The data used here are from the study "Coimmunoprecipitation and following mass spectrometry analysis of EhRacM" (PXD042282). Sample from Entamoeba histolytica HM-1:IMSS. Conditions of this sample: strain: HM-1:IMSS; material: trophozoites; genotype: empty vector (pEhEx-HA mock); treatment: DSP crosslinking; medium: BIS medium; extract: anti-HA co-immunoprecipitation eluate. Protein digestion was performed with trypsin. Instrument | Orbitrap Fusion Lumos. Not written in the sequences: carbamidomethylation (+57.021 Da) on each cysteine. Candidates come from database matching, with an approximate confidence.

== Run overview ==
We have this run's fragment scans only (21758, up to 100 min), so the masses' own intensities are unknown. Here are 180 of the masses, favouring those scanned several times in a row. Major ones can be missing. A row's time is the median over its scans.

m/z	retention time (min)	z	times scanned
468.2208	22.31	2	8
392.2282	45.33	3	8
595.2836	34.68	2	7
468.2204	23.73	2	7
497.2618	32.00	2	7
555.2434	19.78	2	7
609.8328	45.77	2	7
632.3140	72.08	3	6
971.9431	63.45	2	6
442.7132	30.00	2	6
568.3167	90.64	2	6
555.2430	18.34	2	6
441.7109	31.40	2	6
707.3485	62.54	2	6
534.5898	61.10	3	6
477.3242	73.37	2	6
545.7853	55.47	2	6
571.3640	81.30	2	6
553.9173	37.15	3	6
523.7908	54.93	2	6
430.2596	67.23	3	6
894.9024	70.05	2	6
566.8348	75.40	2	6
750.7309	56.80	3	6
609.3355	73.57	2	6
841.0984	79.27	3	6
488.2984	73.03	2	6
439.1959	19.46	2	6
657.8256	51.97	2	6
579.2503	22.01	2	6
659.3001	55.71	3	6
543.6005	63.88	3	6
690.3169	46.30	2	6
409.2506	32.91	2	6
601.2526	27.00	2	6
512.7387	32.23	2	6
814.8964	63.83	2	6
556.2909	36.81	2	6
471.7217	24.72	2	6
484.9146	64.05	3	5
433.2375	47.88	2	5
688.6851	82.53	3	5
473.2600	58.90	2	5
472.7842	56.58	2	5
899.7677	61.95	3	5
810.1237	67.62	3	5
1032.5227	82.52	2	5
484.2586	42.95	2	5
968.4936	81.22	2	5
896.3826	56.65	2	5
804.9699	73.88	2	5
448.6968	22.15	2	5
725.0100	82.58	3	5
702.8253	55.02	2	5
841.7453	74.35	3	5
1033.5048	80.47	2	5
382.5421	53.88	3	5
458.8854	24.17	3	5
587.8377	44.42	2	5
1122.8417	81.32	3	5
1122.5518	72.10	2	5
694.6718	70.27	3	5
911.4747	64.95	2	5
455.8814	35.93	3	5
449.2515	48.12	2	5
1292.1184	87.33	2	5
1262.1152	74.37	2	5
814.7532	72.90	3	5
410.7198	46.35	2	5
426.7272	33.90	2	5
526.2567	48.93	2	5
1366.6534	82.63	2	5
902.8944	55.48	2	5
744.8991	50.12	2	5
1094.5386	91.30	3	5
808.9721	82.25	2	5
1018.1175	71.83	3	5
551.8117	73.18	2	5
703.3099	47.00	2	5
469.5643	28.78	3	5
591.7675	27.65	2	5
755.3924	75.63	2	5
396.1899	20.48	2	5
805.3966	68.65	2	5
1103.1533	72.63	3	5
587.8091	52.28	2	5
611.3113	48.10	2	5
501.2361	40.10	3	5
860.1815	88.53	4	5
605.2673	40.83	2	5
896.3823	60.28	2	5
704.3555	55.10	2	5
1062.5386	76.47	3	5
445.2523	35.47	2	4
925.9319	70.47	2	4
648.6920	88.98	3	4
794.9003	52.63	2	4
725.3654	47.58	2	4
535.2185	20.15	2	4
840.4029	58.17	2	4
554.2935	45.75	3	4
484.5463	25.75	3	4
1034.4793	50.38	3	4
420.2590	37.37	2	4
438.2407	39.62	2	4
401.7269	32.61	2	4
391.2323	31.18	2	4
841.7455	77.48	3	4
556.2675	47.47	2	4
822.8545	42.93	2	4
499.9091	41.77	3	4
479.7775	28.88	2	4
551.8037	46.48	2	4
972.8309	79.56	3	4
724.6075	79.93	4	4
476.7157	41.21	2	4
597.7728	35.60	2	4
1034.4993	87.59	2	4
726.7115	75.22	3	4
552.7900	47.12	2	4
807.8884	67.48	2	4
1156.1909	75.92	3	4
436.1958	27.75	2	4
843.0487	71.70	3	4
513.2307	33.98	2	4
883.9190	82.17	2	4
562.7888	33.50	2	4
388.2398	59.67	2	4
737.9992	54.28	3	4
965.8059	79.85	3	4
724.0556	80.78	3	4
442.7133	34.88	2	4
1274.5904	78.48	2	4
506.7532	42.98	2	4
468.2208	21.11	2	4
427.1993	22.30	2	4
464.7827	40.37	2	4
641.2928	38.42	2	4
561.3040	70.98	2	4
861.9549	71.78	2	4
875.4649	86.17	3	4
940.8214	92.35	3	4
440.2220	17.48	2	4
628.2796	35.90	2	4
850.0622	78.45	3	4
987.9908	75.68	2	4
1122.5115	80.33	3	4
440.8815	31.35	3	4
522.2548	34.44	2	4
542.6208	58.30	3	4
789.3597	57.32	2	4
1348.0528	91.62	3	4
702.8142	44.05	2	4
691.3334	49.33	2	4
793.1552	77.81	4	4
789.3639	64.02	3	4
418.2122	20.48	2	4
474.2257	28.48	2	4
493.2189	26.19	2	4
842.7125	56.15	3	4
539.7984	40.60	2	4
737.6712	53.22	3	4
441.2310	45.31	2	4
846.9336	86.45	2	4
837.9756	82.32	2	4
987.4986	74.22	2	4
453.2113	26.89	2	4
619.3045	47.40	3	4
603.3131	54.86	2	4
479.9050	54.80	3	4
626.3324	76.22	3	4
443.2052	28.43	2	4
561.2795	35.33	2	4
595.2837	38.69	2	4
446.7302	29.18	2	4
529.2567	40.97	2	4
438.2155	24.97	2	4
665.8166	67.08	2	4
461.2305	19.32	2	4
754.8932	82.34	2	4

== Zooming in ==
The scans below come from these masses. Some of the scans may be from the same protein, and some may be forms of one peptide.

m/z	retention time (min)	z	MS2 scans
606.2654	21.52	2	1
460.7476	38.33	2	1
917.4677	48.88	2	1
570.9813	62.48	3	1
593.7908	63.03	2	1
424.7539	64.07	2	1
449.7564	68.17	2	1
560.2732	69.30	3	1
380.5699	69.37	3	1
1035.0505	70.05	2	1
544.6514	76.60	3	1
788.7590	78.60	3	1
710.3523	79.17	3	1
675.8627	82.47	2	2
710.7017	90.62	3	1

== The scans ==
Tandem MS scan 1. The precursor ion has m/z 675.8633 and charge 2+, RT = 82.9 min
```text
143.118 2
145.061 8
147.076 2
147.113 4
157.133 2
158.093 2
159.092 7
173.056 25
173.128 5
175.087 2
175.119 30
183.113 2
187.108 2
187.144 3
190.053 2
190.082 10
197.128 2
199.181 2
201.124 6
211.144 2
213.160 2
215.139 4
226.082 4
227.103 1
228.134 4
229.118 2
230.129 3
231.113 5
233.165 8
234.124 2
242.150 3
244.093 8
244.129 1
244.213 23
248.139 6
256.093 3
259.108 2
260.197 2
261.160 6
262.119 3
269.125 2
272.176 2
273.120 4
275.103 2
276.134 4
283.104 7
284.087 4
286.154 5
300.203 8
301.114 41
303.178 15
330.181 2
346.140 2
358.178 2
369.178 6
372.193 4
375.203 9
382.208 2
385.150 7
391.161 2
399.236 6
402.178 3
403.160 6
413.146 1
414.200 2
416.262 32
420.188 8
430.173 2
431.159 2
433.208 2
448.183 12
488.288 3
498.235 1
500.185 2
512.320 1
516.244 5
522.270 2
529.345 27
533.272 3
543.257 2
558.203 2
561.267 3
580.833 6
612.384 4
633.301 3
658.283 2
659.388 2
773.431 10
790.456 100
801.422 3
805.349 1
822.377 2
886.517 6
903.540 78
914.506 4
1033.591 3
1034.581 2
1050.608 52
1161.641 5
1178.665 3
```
Identified fragments:
- 145.06: a2
- 158.09: y1-NH3
- 173.06: b2
- 175.12: y1
- 228.13: internal LN
- 233.17: internal FL-CO
- 234.12: internal NF-CO
- 242.15: internal LQ
- 244.09: internal DQ
- 248.14: internal QF-CO
- 261.16: internal FL
- 262.12: internal NF
- 273.12: a3
- 276.13: internal QF
- 283.10: b3-H2O
- 284.09: b3-NH3
- 286.15: y2-NH3
- 301.11: b3
- 303.18: y2
- 375.20: internal FLN
- 391.16: internal DQF
- 399.24: y3-NH3
- 416.26: y3
- 420.19: a4
- 430.17: b4-H2O
- 431.16: b4-NH3
- 448.18: b4
- 488.29: internal LNFI
- 512.32: y4-NH3
- 522.27: internal FLNF
- 529.35: y4
- 533.27: a5
- 543.26: b5-H2O
- 561.27: b5
- 658.28: b6-NH3
- 659.39: y5-NH3
- 773.43: y6-NH3
- 790.46: y6
- 805.35: b7-NH3
- 822.38: b7
- 886.52: y7-NH3
- 903.54: y7
- 1033.59: y8-NH3
- 1050.61: y8
- 1161.64: y9-NH3
- 1178.67: y9
Peptide call: GDQFLNFILQR, 99%

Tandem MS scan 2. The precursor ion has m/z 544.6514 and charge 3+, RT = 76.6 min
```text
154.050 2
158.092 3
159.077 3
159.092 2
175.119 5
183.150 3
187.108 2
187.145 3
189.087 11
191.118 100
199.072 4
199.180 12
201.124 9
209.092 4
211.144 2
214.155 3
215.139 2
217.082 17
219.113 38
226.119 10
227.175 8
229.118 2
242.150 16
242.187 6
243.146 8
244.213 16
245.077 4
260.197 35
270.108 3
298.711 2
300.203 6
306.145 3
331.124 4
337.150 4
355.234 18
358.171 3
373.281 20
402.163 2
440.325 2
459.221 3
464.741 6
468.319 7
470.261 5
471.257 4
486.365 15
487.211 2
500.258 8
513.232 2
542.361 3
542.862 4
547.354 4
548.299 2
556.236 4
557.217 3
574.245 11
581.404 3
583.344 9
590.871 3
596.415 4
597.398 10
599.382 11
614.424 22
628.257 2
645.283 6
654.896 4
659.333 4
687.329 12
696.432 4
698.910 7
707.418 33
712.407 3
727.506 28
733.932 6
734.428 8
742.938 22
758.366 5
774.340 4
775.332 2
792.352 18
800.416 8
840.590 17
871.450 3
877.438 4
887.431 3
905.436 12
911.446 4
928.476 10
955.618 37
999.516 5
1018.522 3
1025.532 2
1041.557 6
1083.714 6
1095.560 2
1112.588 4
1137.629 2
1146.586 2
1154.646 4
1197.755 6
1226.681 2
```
Identified fragments:
- 159.08: internal AS
- 187.15: y3(2+)
- 189.09: internal SE-CO
- 191.12: a2
- 199.07: internal SE-H2O
- 199.18: internal II-CO
- 201.12: internal DI-CO
- 214.16: internal IQ-CO
- 217.08: internal SE
- 219.11: b2
- 227.18: internal II
- 229.12: internal DI
- 242.15: internal IQ
- 242.19: y2-H2O
- 243.15: internal NK
- 260.20: y2
- 306.15: b3
- 331.12: internal SEN
- 355.23: internal IIQ
- 358.17: internal NKD
- 373.28: y3
- 402.16: internal ASEN
- 459.22: internal SENK
- 468.32: internal IIQL
- 470.26: internal DIIQ
- 471.26: internal NKDI
- 486.37: y4
- 542.36: y9(2+)
- 590.87: y10-NH3(2+)
- 597.40: y5-NH3
- 599.38: y10(2+)
- 614.42: y5
- 654.90: y11-H2O(2+)
- 698.91: y12-NH3(2+)
- 707.42: y12(2+)
- 727.51: y6
- 733.93: y13-H2O(2+)
- 734.43: y13-H2O(2+) iso1
- 742.94: y13(2+)
- 774.34: b7-H2O
- 775.33: b7-NH3
- 792.35: b7
- 840.59: y7
- 877.44: a8
- 887.43: b8-H2O
- 905.44: b8
- 955.62: y8
- 1018.52: b9
- 1083.71: y9
- 1146.59: b10
- 1197.76: y10
Peptide call: FASENKDIIQLLLK, 99%

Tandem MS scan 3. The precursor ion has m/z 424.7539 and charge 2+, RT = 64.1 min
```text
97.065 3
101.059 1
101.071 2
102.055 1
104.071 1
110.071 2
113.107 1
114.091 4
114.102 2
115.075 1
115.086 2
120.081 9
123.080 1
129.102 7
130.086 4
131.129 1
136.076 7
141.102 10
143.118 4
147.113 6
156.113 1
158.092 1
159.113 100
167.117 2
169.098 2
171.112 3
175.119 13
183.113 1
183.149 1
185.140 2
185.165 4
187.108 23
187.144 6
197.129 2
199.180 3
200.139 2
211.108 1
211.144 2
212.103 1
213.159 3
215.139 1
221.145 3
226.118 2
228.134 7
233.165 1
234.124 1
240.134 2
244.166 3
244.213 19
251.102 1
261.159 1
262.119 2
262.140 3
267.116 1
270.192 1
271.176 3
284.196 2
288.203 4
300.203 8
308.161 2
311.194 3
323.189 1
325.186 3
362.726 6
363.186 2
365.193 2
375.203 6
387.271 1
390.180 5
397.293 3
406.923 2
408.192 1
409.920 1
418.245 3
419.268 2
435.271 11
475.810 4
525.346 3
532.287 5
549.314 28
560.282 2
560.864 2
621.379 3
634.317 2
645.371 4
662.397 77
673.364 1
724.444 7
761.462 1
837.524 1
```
Identified fragments:
- 120.08: imm F
- 158.09: y1-NH3
- 159.11: a2
- 169.10: b2-H2O
- 175.12: y1
- 185.17: internal VL-CO
- 187.11: b2
- 200.14: internal LN-CO
- 213.16: internal VL
- 228.13: internal LN
- 233.17: internal FI-CO
- 234.12: internal NF-CO
- 261.16: internal FI
- 262.12: internal NF
- 270.19: y2-H2O
- 271.18: y2-NH3
- 288.20: y2
- 323.19: y5-NH3(2+)
- 375.20: internal LNF
- 418.25: y3-NH3
- 435.27: y3
- 532.29: y4-NH3
- 549.31: y4
- 645.37: y5-NH3
- 662.40: y5
- 761.46: y6
Peptide call: SVLNFIR, 99%

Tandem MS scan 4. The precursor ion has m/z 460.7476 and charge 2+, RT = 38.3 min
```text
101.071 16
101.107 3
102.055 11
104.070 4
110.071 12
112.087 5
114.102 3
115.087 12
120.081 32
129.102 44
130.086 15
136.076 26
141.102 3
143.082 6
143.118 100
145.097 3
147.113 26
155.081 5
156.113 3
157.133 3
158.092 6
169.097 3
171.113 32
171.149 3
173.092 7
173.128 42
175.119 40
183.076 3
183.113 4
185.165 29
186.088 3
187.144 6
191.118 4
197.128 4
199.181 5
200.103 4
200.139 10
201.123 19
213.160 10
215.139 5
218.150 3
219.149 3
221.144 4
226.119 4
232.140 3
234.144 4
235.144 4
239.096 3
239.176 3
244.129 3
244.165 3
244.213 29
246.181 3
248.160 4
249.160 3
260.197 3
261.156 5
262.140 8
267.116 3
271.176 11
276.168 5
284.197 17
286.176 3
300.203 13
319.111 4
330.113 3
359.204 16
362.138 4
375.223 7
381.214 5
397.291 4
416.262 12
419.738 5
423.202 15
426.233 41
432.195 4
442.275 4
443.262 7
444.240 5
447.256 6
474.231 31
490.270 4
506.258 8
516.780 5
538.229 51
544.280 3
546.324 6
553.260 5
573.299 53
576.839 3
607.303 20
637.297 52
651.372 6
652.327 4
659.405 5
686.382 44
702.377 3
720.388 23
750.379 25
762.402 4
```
Identified fragments:
- 112.09: imm R-NH3
- 143.12: a2
- 158.09: y1-NH3
- 171.11: b2
- 175.12: y1
- 284.20: b3
- 359.20: y3-CH4SO
- 423.20: y3
- 474.23: y4-CH4SO
- 538.23: y4
- 573.30: y5-CH4SO
- 637.30: y5
- 686.38: y6-CH4SO
- 750.38: y6
Peptide call: GIIVDTM[Oxidation]R, 99%

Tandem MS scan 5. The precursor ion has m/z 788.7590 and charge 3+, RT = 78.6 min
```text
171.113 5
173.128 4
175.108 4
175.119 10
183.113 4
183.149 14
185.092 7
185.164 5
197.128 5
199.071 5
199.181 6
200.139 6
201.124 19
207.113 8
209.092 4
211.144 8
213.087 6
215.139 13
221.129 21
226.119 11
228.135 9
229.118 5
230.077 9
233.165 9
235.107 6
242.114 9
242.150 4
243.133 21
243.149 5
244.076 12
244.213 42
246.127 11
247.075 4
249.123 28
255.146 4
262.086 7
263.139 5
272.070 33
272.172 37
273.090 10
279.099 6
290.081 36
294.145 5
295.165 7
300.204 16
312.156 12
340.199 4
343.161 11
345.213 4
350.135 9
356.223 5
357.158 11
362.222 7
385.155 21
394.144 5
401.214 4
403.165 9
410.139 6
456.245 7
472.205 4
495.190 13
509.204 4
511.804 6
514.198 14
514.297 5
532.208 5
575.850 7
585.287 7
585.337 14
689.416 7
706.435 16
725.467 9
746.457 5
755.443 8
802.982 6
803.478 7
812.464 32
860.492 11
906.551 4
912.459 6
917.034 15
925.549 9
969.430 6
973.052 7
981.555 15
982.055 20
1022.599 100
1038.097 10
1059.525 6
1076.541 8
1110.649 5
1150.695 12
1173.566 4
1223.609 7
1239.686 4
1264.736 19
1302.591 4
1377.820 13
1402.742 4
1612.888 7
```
Identified fragments:
- 171.11: internal IG
- 175.12: y1
- 183.15: internal PI-CO
- 200.14: internal NI-CO
- 201.12: internal LD-CO
- 211.14: internal PI
- 215.14: internal IE-CO
- 228.14: internal NI
- 229.12: internal LD
- 230.08: internal DN
- 242.15: internal GIA
- 243.13: internal IE
- 255.15: y2-NH3
- 262.09: a2
- 272.07: b2-H2O
- 272.17: y2
- 290.08: b2
- 340.20: internal NKP
- 343.16: internal LDN
- 385.16: b3-H2O
- 401.21: y3
- 403.17: b3
- 456.25: internal LDNI
- 472.21: internal ELDN
- 511.80: y10(2+)
- 514.20: b4-H2O
- 514.30: y4
- 532.21: b4
- 575.85: y11(2+)
- 585.34: y5
- 689.42: y13(2+)
- 755.44: y7
- 802.98: y15(2+)
- 803.48: y15(2+) iso1
- 812.46: y8
- 860.49: y16(2+)
- 917.03: y17(2+)
- 925.55: y9
- 969.43: b8-H2O
- 981.56: y18(2+)
- 982.06: y18(2+) iso1
- 1022.60: y10
- 1038.10: y19(2+)
- 1150.70: y11
- 1264.74: y12
- 1377.82: y13
Peptide call: ECIELDNILNKPIGGIALEPR, 99%

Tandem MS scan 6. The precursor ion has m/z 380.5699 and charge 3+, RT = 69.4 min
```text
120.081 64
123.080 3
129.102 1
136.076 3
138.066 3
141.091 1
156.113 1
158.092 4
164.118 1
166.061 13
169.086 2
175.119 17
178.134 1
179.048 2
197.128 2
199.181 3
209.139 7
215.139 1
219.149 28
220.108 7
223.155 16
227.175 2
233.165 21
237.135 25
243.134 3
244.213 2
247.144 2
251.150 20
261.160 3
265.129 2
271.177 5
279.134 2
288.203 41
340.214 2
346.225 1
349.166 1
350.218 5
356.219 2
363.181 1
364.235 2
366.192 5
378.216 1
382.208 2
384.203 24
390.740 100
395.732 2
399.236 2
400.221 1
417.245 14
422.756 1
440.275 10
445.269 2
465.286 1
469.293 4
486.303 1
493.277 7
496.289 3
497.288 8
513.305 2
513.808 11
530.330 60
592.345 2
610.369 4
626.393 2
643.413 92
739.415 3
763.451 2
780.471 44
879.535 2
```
Identified fragments:
- 120.08: imm F
- 158.09: y1-NH3
- 175.12: y1
- 199.18: internal LL-CO
- 209.14: internal VH-CO
- 215.14: internal LE-CO
- 219.15: internal FV-CO
- 223.16: internal HL-CO
- 227.18: internal LL
- 233.17: a2
- 237.14: internal VH
- 243.13: internal LE
- 247.14: internal FV
- 251.15: internal HL
- 261.16: b2
- 271.18: y2-NH3
- 288.20: y2
- 350.22: internal VHL
- 356.22: internal LLE
- 364.24: internal HLL
- 384.20: internal FVH
- 390.74: y6(2+)
- 399.24: y3-H2O
- 400.22: y3-NH3
- 417.25: y3
- 440.28: y7(2+)
- 469.29: a4
- 493.28: internal HLLE
- 497.29: b4
- 513.31: y4-NH3
- 513.81: y8(2+)
- 530.33: y4
- 610.37: b5
- 626.39: y5-NH3
- 643.41: y5
- 763.45: y6-NH3
- 780.47: y6
- 879.54: y7
Peptide call: LFVHLLEIR, 99%

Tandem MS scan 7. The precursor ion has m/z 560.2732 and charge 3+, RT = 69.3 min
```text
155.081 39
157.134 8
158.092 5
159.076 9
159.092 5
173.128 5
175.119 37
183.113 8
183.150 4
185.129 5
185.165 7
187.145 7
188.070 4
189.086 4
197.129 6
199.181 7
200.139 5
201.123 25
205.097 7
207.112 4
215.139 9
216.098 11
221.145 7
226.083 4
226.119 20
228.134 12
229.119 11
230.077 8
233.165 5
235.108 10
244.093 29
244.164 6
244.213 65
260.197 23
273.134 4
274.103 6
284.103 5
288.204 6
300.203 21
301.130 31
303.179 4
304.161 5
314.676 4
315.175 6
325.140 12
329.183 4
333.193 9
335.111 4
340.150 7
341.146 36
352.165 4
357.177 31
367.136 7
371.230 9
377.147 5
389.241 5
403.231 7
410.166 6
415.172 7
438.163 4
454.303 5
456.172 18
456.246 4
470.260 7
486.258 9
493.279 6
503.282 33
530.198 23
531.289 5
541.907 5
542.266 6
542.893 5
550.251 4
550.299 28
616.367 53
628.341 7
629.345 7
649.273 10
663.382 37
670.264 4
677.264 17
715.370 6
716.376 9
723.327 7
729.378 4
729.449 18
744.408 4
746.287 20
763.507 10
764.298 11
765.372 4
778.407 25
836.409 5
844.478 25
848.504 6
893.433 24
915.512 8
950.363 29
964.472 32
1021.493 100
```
Identified fragments:
- 260.20: y2
- 273.13: a2
- 274.10: internal SAD
- 301.13: b2
- 357.18: internal LNE
- 367.14: internal HND
- 371.23: y3-H2O
- 377.15: internal NDF
- 389.24: y3
- 415.17: b3
- 456.25: internal DLLN
- 470.26: internal LLNE
- 486.26: y4-NH3
- 503.28: y4
- 530.20: b4
- 616.37: y5
- 649.27: a5
- 677.26: b5
- 729.45: y6
- 746.29: b6-H2O
- 764.30: b6
- 844.48: y7
- 915.51: y8
- 950.36: b8
Peptide call: YHNDFSADLLNEIK, 99%

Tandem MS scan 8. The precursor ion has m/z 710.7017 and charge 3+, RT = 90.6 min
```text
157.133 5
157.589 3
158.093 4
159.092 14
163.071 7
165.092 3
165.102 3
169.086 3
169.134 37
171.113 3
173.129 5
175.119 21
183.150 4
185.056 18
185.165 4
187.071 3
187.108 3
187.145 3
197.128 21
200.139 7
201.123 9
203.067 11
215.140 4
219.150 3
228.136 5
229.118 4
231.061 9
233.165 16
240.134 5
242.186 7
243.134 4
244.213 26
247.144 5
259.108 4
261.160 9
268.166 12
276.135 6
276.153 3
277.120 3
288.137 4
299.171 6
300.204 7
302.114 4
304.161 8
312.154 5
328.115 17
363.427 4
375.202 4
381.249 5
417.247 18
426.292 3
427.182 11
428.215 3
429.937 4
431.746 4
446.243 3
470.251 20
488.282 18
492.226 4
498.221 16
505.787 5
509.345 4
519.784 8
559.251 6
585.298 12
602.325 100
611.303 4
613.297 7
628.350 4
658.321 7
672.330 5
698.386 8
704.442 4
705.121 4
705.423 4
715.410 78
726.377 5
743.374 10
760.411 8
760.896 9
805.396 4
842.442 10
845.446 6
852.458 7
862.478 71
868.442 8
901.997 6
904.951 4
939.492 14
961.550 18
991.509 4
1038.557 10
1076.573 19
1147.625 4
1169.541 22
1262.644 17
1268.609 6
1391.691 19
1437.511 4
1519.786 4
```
Identified fragments:
- 158.09: y1-NH3
- 159.09: imm W
- 169.13: internal PV-CO
- 171.11: internal VA
- 175.12: y1
- 197.13: internal PV
- 200.14: internal LN-CO
- 203.07: a2
- 215.14: internal LE-CO
- 219.15: internal VF-CO
- 228.14: internal LN
- 231.06: b2
- 233.17: internal FL-CO
- 242.19: internal LK
- 243.13: internal LE
- 247.14: internal VF
- 261.16: internal FL
- 268.17: internal PVA
- 299.17: internal LNA
- 302.11: internal WD
- 304.16: y2
- 312.15: internal DPV
- 328.12: b3
- 375.20: internal FLN
- 381.25: internal PVAL
- 417.25: y3
- 427.18: b4
- 428.22: internal NALE
- 431.75: y7(2+)
- 446.24: internal FLNA
- 488.28: y4
- 498.22: b5
- 509.35: internal PVALK
- 559.25: internal KEWD
- 585.30: y5-NH3
- 602.33: y5
- 611.30: b6
- 698.39: y6-NH3
- 715.41: y6
- 845.45: y7-NH3
- 852.46: y14(2+)
- 862.48: y7
- 868.44: b8
- 902.00: y15(2+)
- 961.55: y8
- 1076.57: y9
- 1169.54: b10
- 1262.64: y10
- 1268.61: b11
- 1391.69: y11
- 1519.79: y12
Peptide call: DDPVALKEWDVFLNALER, 99%

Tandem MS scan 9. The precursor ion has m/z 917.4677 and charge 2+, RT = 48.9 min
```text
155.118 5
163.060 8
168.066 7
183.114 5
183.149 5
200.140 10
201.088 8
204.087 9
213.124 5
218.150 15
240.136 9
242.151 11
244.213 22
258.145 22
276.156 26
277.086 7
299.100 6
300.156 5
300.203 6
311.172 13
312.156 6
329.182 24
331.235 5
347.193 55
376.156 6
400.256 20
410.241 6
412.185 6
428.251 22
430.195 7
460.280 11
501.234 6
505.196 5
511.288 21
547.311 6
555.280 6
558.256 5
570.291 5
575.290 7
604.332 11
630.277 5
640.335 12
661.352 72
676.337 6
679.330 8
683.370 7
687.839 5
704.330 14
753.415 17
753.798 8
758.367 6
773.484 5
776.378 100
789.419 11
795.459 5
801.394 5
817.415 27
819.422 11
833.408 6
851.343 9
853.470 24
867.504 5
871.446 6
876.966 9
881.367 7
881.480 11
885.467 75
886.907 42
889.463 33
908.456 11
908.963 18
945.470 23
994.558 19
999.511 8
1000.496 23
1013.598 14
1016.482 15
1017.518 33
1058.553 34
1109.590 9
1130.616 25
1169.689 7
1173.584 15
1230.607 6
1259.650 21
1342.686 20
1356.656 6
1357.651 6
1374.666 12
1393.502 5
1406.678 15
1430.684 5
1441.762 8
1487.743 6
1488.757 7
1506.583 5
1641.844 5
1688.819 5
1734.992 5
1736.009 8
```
Identified fragments: no assignments
Peptide call: none found

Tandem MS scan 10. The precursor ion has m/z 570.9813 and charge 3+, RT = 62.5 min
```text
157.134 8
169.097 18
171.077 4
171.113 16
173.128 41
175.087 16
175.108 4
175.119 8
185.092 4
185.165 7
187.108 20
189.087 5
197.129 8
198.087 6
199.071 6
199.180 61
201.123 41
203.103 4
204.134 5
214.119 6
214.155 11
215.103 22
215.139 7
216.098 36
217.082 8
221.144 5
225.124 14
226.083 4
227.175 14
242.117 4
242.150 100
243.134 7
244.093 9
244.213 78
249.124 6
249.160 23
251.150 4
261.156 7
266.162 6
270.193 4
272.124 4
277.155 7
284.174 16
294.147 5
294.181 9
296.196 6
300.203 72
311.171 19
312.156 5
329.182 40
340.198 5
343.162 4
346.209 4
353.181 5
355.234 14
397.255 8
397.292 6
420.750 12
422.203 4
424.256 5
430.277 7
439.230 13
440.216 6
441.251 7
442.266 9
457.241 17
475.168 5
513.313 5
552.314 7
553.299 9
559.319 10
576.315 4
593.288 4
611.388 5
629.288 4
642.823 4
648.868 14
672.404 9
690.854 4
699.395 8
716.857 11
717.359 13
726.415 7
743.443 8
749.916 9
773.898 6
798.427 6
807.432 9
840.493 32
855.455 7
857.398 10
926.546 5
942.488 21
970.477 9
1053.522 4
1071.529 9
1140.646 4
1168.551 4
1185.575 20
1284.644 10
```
Identified fragments:
- 199.18: a2
- 227.18: b2
- 266.16: y2-H2O
- 284.17: y2
- 296.20: b3-H2O
- 397.26: y3
- 593.29: y10(2+)
- 611.39: y5
- 642.82: y11(2+)
- 690.85: y12-NH3(2+)
- 726.42: y6
- 855.46: y7
- 942.49: y8
- 1053.52: y9-H2O
- 1071.53: y9
- 1168.55: y10-NH3
- 1185.58: y10
- 1284.64: y11
Peptide call: LISIVNESEDTIIHK, 99%
Apparently also in the isolation window: GIEPALEAIAR (2+, m/z 570.32): b2 171.11, y1 175.12, y4 430.28, y5 559.32, y6 672.40, y7 743.44, y8 840.49

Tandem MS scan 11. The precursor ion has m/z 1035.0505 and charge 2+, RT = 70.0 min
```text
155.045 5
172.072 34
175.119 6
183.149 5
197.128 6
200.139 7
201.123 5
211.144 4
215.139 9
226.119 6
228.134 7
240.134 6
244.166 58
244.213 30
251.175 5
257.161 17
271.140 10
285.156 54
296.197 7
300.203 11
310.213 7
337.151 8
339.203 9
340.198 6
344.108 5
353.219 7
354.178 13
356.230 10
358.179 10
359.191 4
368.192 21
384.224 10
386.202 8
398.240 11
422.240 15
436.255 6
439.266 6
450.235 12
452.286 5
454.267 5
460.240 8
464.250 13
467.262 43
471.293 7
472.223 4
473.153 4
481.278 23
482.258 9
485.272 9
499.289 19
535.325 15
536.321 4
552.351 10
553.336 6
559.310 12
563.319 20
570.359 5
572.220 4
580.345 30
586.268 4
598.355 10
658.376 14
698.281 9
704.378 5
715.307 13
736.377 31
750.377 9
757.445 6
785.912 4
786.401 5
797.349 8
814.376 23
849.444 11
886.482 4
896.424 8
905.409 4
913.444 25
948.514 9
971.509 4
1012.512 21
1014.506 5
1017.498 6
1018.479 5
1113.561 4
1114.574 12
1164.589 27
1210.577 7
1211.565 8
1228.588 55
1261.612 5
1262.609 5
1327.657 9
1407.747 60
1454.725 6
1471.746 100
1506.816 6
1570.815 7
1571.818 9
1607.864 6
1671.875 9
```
Identified fragments:
- 155.05: b2-NH3
- 172.07: b2
- 244.17: y2
- 257.16: a3
- 285.16: b3
- 310.21: internal VPL
- 358.18: internal PLM[Oxidation]
- 359.19: y3
- 398.24: b4
- 460.24: y4
- 471.29: a5
- 472.22: internal PLM[Oxidation]N
- 481.28: b5-H2O
- 482.26: b5-NH3
- 499.29: b5
- 559.31: y5
- 570.36: a6
- 580.35: b6-H2O
- 586.27: internal PLM[Oxidation]NN
- 598.36: b6
- 658.38: y6
- 704.38: y13-CH4SO(2+)
- 715.31: internal PLM[Oxidation]NNE
- 736.38: y13(2+)
- 757.45: y7
- 785.91: y14(2+)
- 886.48: y8
- 1114.57: y10
- 1261.61: y11
- 1262.61: y11 iso1
- 1407.75: y13-CH4SO
- 1454.73: y13-NH3
- 1471.75: y13
- 1506.82: y14-CH4SO
- 1570.82: y14
- 1571.82: y14 iso1
- 1607.86: y15-CH4SO
- 1671.88: y15
Peptide call: GNILTVPLM[Oxidation]NNEVVVTDPK, 99%

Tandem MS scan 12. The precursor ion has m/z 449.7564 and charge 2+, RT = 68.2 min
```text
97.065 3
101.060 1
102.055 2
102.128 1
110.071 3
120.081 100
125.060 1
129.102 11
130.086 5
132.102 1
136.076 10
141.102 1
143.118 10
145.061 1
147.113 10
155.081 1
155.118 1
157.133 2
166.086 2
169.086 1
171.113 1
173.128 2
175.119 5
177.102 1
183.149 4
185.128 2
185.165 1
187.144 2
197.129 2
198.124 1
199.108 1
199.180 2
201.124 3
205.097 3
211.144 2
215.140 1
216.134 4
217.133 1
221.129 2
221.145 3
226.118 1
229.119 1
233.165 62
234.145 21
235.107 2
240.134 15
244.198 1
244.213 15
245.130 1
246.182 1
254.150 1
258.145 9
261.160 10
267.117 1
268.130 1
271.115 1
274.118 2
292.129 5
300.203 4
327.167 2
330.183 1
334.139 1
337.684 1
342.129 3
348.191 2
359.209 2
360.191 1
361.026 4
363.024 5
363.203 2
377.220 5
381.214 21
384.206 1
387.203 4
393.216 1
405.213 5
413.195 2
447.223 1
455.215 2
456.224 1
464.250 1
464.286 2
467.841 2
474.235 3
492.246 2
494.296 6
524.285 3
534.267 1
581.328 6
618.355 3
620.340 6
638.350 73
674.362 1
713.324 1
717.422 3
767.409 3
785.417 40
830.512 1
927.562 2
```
Identified fragments:
- 120.08: imm F
- 129.10: y1-H2O
- 130.09: y1-NH3
- 145.06: internal GS
- 147.11: y1
- 173.13: internal SL-CO
- 177.10: internal FG-CO
- 201.12: internal SL
- 205.10: internal FG
- 216.13: y2-H2O
- 233.17: a2
- 234.15: y2
- 235.11: internal FS
- 240.13: internal GSL-H2O
- 258.15: internal GSL
- 261.16: b2
- 274.12: internal FGS-H2O
- 292.13: internal FGS
- 330.18: internal SLF-H2O
- 348.19: internal SLF
- 363.20: y3-H2O
- 377.22: a4
- 381.21: y3
- 384.21: y7-H2O(2+)
- 387.20: b4-H2O
- 393.22: y7(2+)
- 405.21: b4
- 494.30: y4
- 581.33: y5
- 620.34: y6-H2O
- 638.35: y6
- 767.41: y7-H2O
- 785.42: y7
Peptide call: LFGSLFSK, 99%

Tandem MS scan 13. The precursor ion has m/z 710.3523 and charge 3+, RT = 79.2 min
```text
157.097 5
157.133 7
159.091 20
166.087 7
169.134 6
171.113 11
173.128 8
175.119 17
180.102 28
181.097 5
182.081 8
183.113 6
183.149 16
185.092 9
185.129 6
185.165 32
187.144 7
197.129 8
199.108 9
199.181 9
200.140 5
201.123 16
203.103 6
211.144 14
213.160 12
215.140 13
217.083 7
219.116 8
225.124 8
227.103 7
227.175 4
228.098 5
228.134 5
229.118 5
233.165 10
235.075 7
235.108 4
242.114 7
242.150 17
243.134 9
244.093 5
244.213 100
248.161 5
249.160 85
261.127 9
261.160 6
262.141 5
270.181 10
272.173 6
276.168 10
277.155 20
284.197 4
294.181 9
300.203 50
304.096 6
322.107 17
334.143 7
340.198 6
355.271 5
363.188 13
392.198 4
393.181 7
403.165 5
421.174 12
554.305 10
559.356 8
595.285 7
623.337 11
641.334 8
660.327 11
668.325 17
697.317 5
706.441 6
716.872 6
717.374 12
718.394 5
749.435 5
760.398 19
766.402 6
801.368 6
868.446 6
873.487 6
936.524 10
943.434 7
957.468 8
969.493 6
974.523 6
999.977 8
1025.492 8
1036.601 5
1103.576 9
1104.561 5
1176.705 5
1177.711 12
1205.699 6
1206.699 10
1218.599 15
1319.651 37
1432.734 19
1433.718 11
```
Identified fragments:
- 249.16: a2
- 262.14: y2
- 277.16: b2
- 304.10: internal SSM[Oxidation]-H2O
- 322.11: internal SSM[Oxidation]
- 334.14: internal SM[Oxidation]V
- 363.19: y3
- 421.17: internal SSM[Oxidation]V
- 623.34: y5
- 660.33: y11(2+)
- 697.32: b6
- 716.87: y12(2+)
- 760.40: y6
- 766.40: y13(2+)
- 873.49: y7
- 974.52: y8
- 1103.58: y9
- 1218.60: y10
- 1319.65: y11
- 1432.73: y12
Peptide call: YISSM[Oxidation]VLTDETIHFITDK, 99%

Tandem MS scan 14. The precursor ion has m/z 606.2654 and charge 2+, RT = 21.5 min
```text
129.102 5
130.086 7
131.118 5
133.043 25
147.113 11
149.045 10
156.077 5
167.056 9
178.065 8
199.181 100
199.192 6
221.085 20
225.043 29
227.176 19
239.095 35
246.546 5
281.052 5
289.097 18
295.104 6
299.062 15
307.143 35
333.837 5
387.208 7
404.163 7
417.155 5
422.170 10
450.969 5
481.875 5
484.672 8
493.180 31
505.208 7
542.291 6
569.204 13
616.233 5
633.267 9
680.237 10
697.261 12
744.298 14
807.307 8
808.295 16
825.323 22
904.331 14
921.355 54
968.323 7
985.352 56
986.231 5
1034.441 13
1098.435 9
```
Identified fragments:
- 129.10: y1-H2O
- 130.09: y1-NH3
- 133.04: imm C(cam)
- 147.11: y1
- 199.18: a2
- 227.18: b2
- 289.10: internal CQ
- 307.14: y2
- 387.21: b3
- 404.16: y3-H2O
- 417.16: internal CQQ
- 422.17: y3
- 484.67: y7-NH3(2+)
- 493.18: y7(2+)
- 505.21: y4-CH4SO
- 569.20: y4
- 633.27: y5-CH4SO
- 680.24: y5-NH3
- 697.26: y5
- 807.31: y6-H2O
- 808.30: y6-NH3
- 825.32: y6
- 921.36: y7-CH4SO
- 968.32: y7-NH3
- 985.35: y7
- 1034.44: y8-CH4SO
- 1098.44: y8
Peptide call: IICQQM[Oxidation]DCK, 99%

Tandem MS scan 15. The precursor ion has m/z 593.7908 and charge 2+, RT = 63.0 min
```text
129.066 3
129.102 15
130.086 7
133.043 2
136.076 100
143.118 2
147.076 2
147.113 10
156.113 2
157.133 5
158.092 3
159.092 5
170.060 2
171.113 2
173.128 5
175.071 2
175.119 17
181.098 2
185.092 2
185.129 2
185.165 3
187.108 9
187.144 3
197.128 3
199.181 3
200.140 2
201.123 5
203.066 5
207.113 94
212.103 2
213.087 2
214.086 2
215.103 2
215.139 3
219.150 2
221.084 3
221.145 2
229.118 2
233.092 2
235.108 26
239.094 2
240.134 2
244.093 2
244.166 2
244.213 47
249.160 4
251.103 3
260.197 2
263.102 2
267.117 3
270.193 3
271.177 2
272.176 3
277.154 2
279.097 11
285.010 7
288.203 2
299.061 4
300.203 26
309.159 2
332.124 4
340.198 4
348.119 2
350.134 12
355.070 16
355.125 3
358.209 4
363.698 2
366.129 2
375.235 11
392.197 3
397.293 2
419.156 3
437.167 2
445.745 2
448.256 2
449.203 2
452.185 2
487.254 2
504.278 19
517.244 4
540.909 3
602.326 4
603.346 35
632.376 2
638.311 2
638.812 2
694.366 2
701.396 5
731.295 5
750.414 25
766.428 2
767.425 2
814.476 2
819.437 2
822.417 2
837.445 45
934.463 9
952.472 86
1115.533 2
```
Identified fragments:
- 136.08: imm Y
- 158.09: y1-NH3
- 173.13: internal SL-CO
- 175.07: internal DS-CO
- 175.12: y1
- 201.12: internal SL
- 203.07: internal DS
- 207.11: a2
- 229.12: internal VE
- 235.11: b2
- 251.10: internal YD-CO
- 270.19: y2-H2O
- 271.18: y2-NH3
- 279.10: internal YD
- 288.20: y2
- 332.12: b3-H2O
- 348.12: internal YDS-H2O
- 350.13: b3
- 358.21: y3-NH3
- 366.13: internal YDS
- 375.24: y3
- 419.16: b4-H2O
- 437.17: b4
- 449.20: internal DSFV
- 487.25: y4-NH3
- 504.28: y4
- 603.35: y5
- 750.41: y6
- 819.44: y7-H2O
- 837.45: y7
- 934.46: y8-H2O
- 952.47: y8
- 1115.53: y9
Peptide call: AYDSFVESLR, 99%

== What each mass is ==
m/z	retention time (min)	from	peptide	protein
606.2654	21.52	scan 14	IICQQM[Oxidation]DCK	Uncharacterized protein (C4LWH9)
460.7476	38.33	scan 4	GIIVDTM[Oxidation]R	Uncharacterized protein (C4LWH9)
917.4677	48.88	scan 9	no label	-
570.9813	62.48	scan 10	LISIVNESEDTIIHK	Uncharacterized protein (C4LWH9)
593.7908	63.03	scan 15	AYDSFVESLR	Uncharacterized protein (C4LWH9)
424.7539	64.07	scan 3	SVLNFIR	Uncharacterized protein (C4LWH9)
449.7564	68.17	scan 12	LFGSLFSK	Uncharacterized protein (C4LWH9)
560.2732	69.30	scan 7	YHNDFSADLLNEIK	Uncharacterized protein (C4LWH9)
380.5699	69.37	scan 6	LFVHLLEIR	Uncharacterized protein (C4LWH9)
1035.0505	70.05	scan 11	GNILTVPLM[Oxidation]NNEVVVTDPK	Uncharacterized protein (C4LWH9)
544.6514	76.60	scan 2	FASENKDIIQLLLK	Uncharacterized protein (C4LWH9)
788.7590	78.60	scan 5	ECIELDNILNKPIGGIALEPR	Uncharacterized protein (C4LWH9)
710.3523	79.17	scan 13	YISSM[Oxidation]VLTDETIHFITDK	Uncharacterized protein (C4LWH9)
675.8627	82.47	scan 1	GDQFLNFILQR	Uncharacterized protein (C4LWH9)
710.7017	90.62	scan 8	DDPVALKEWDVFLNALER	Uncharacterized protein (C4LWH9)

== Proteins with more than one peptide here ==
- Scans 1, 2, 3, 4, 5, 6, 7, 8, 10, 11, 12, 13, 14 and 15: 14 peptides of Uncharacterized protein (EHI_096670, C4LWH9). These scans cover residues 303-309, 382-389, 657-674, 747-760, 1177-1184, 1211-1228, 1344-1354, 1848-1862, 2030-2050, 2155-2173, 2370-2378, 2515-2524, 2546-2554 and 2709-2722 of its 2870 residues.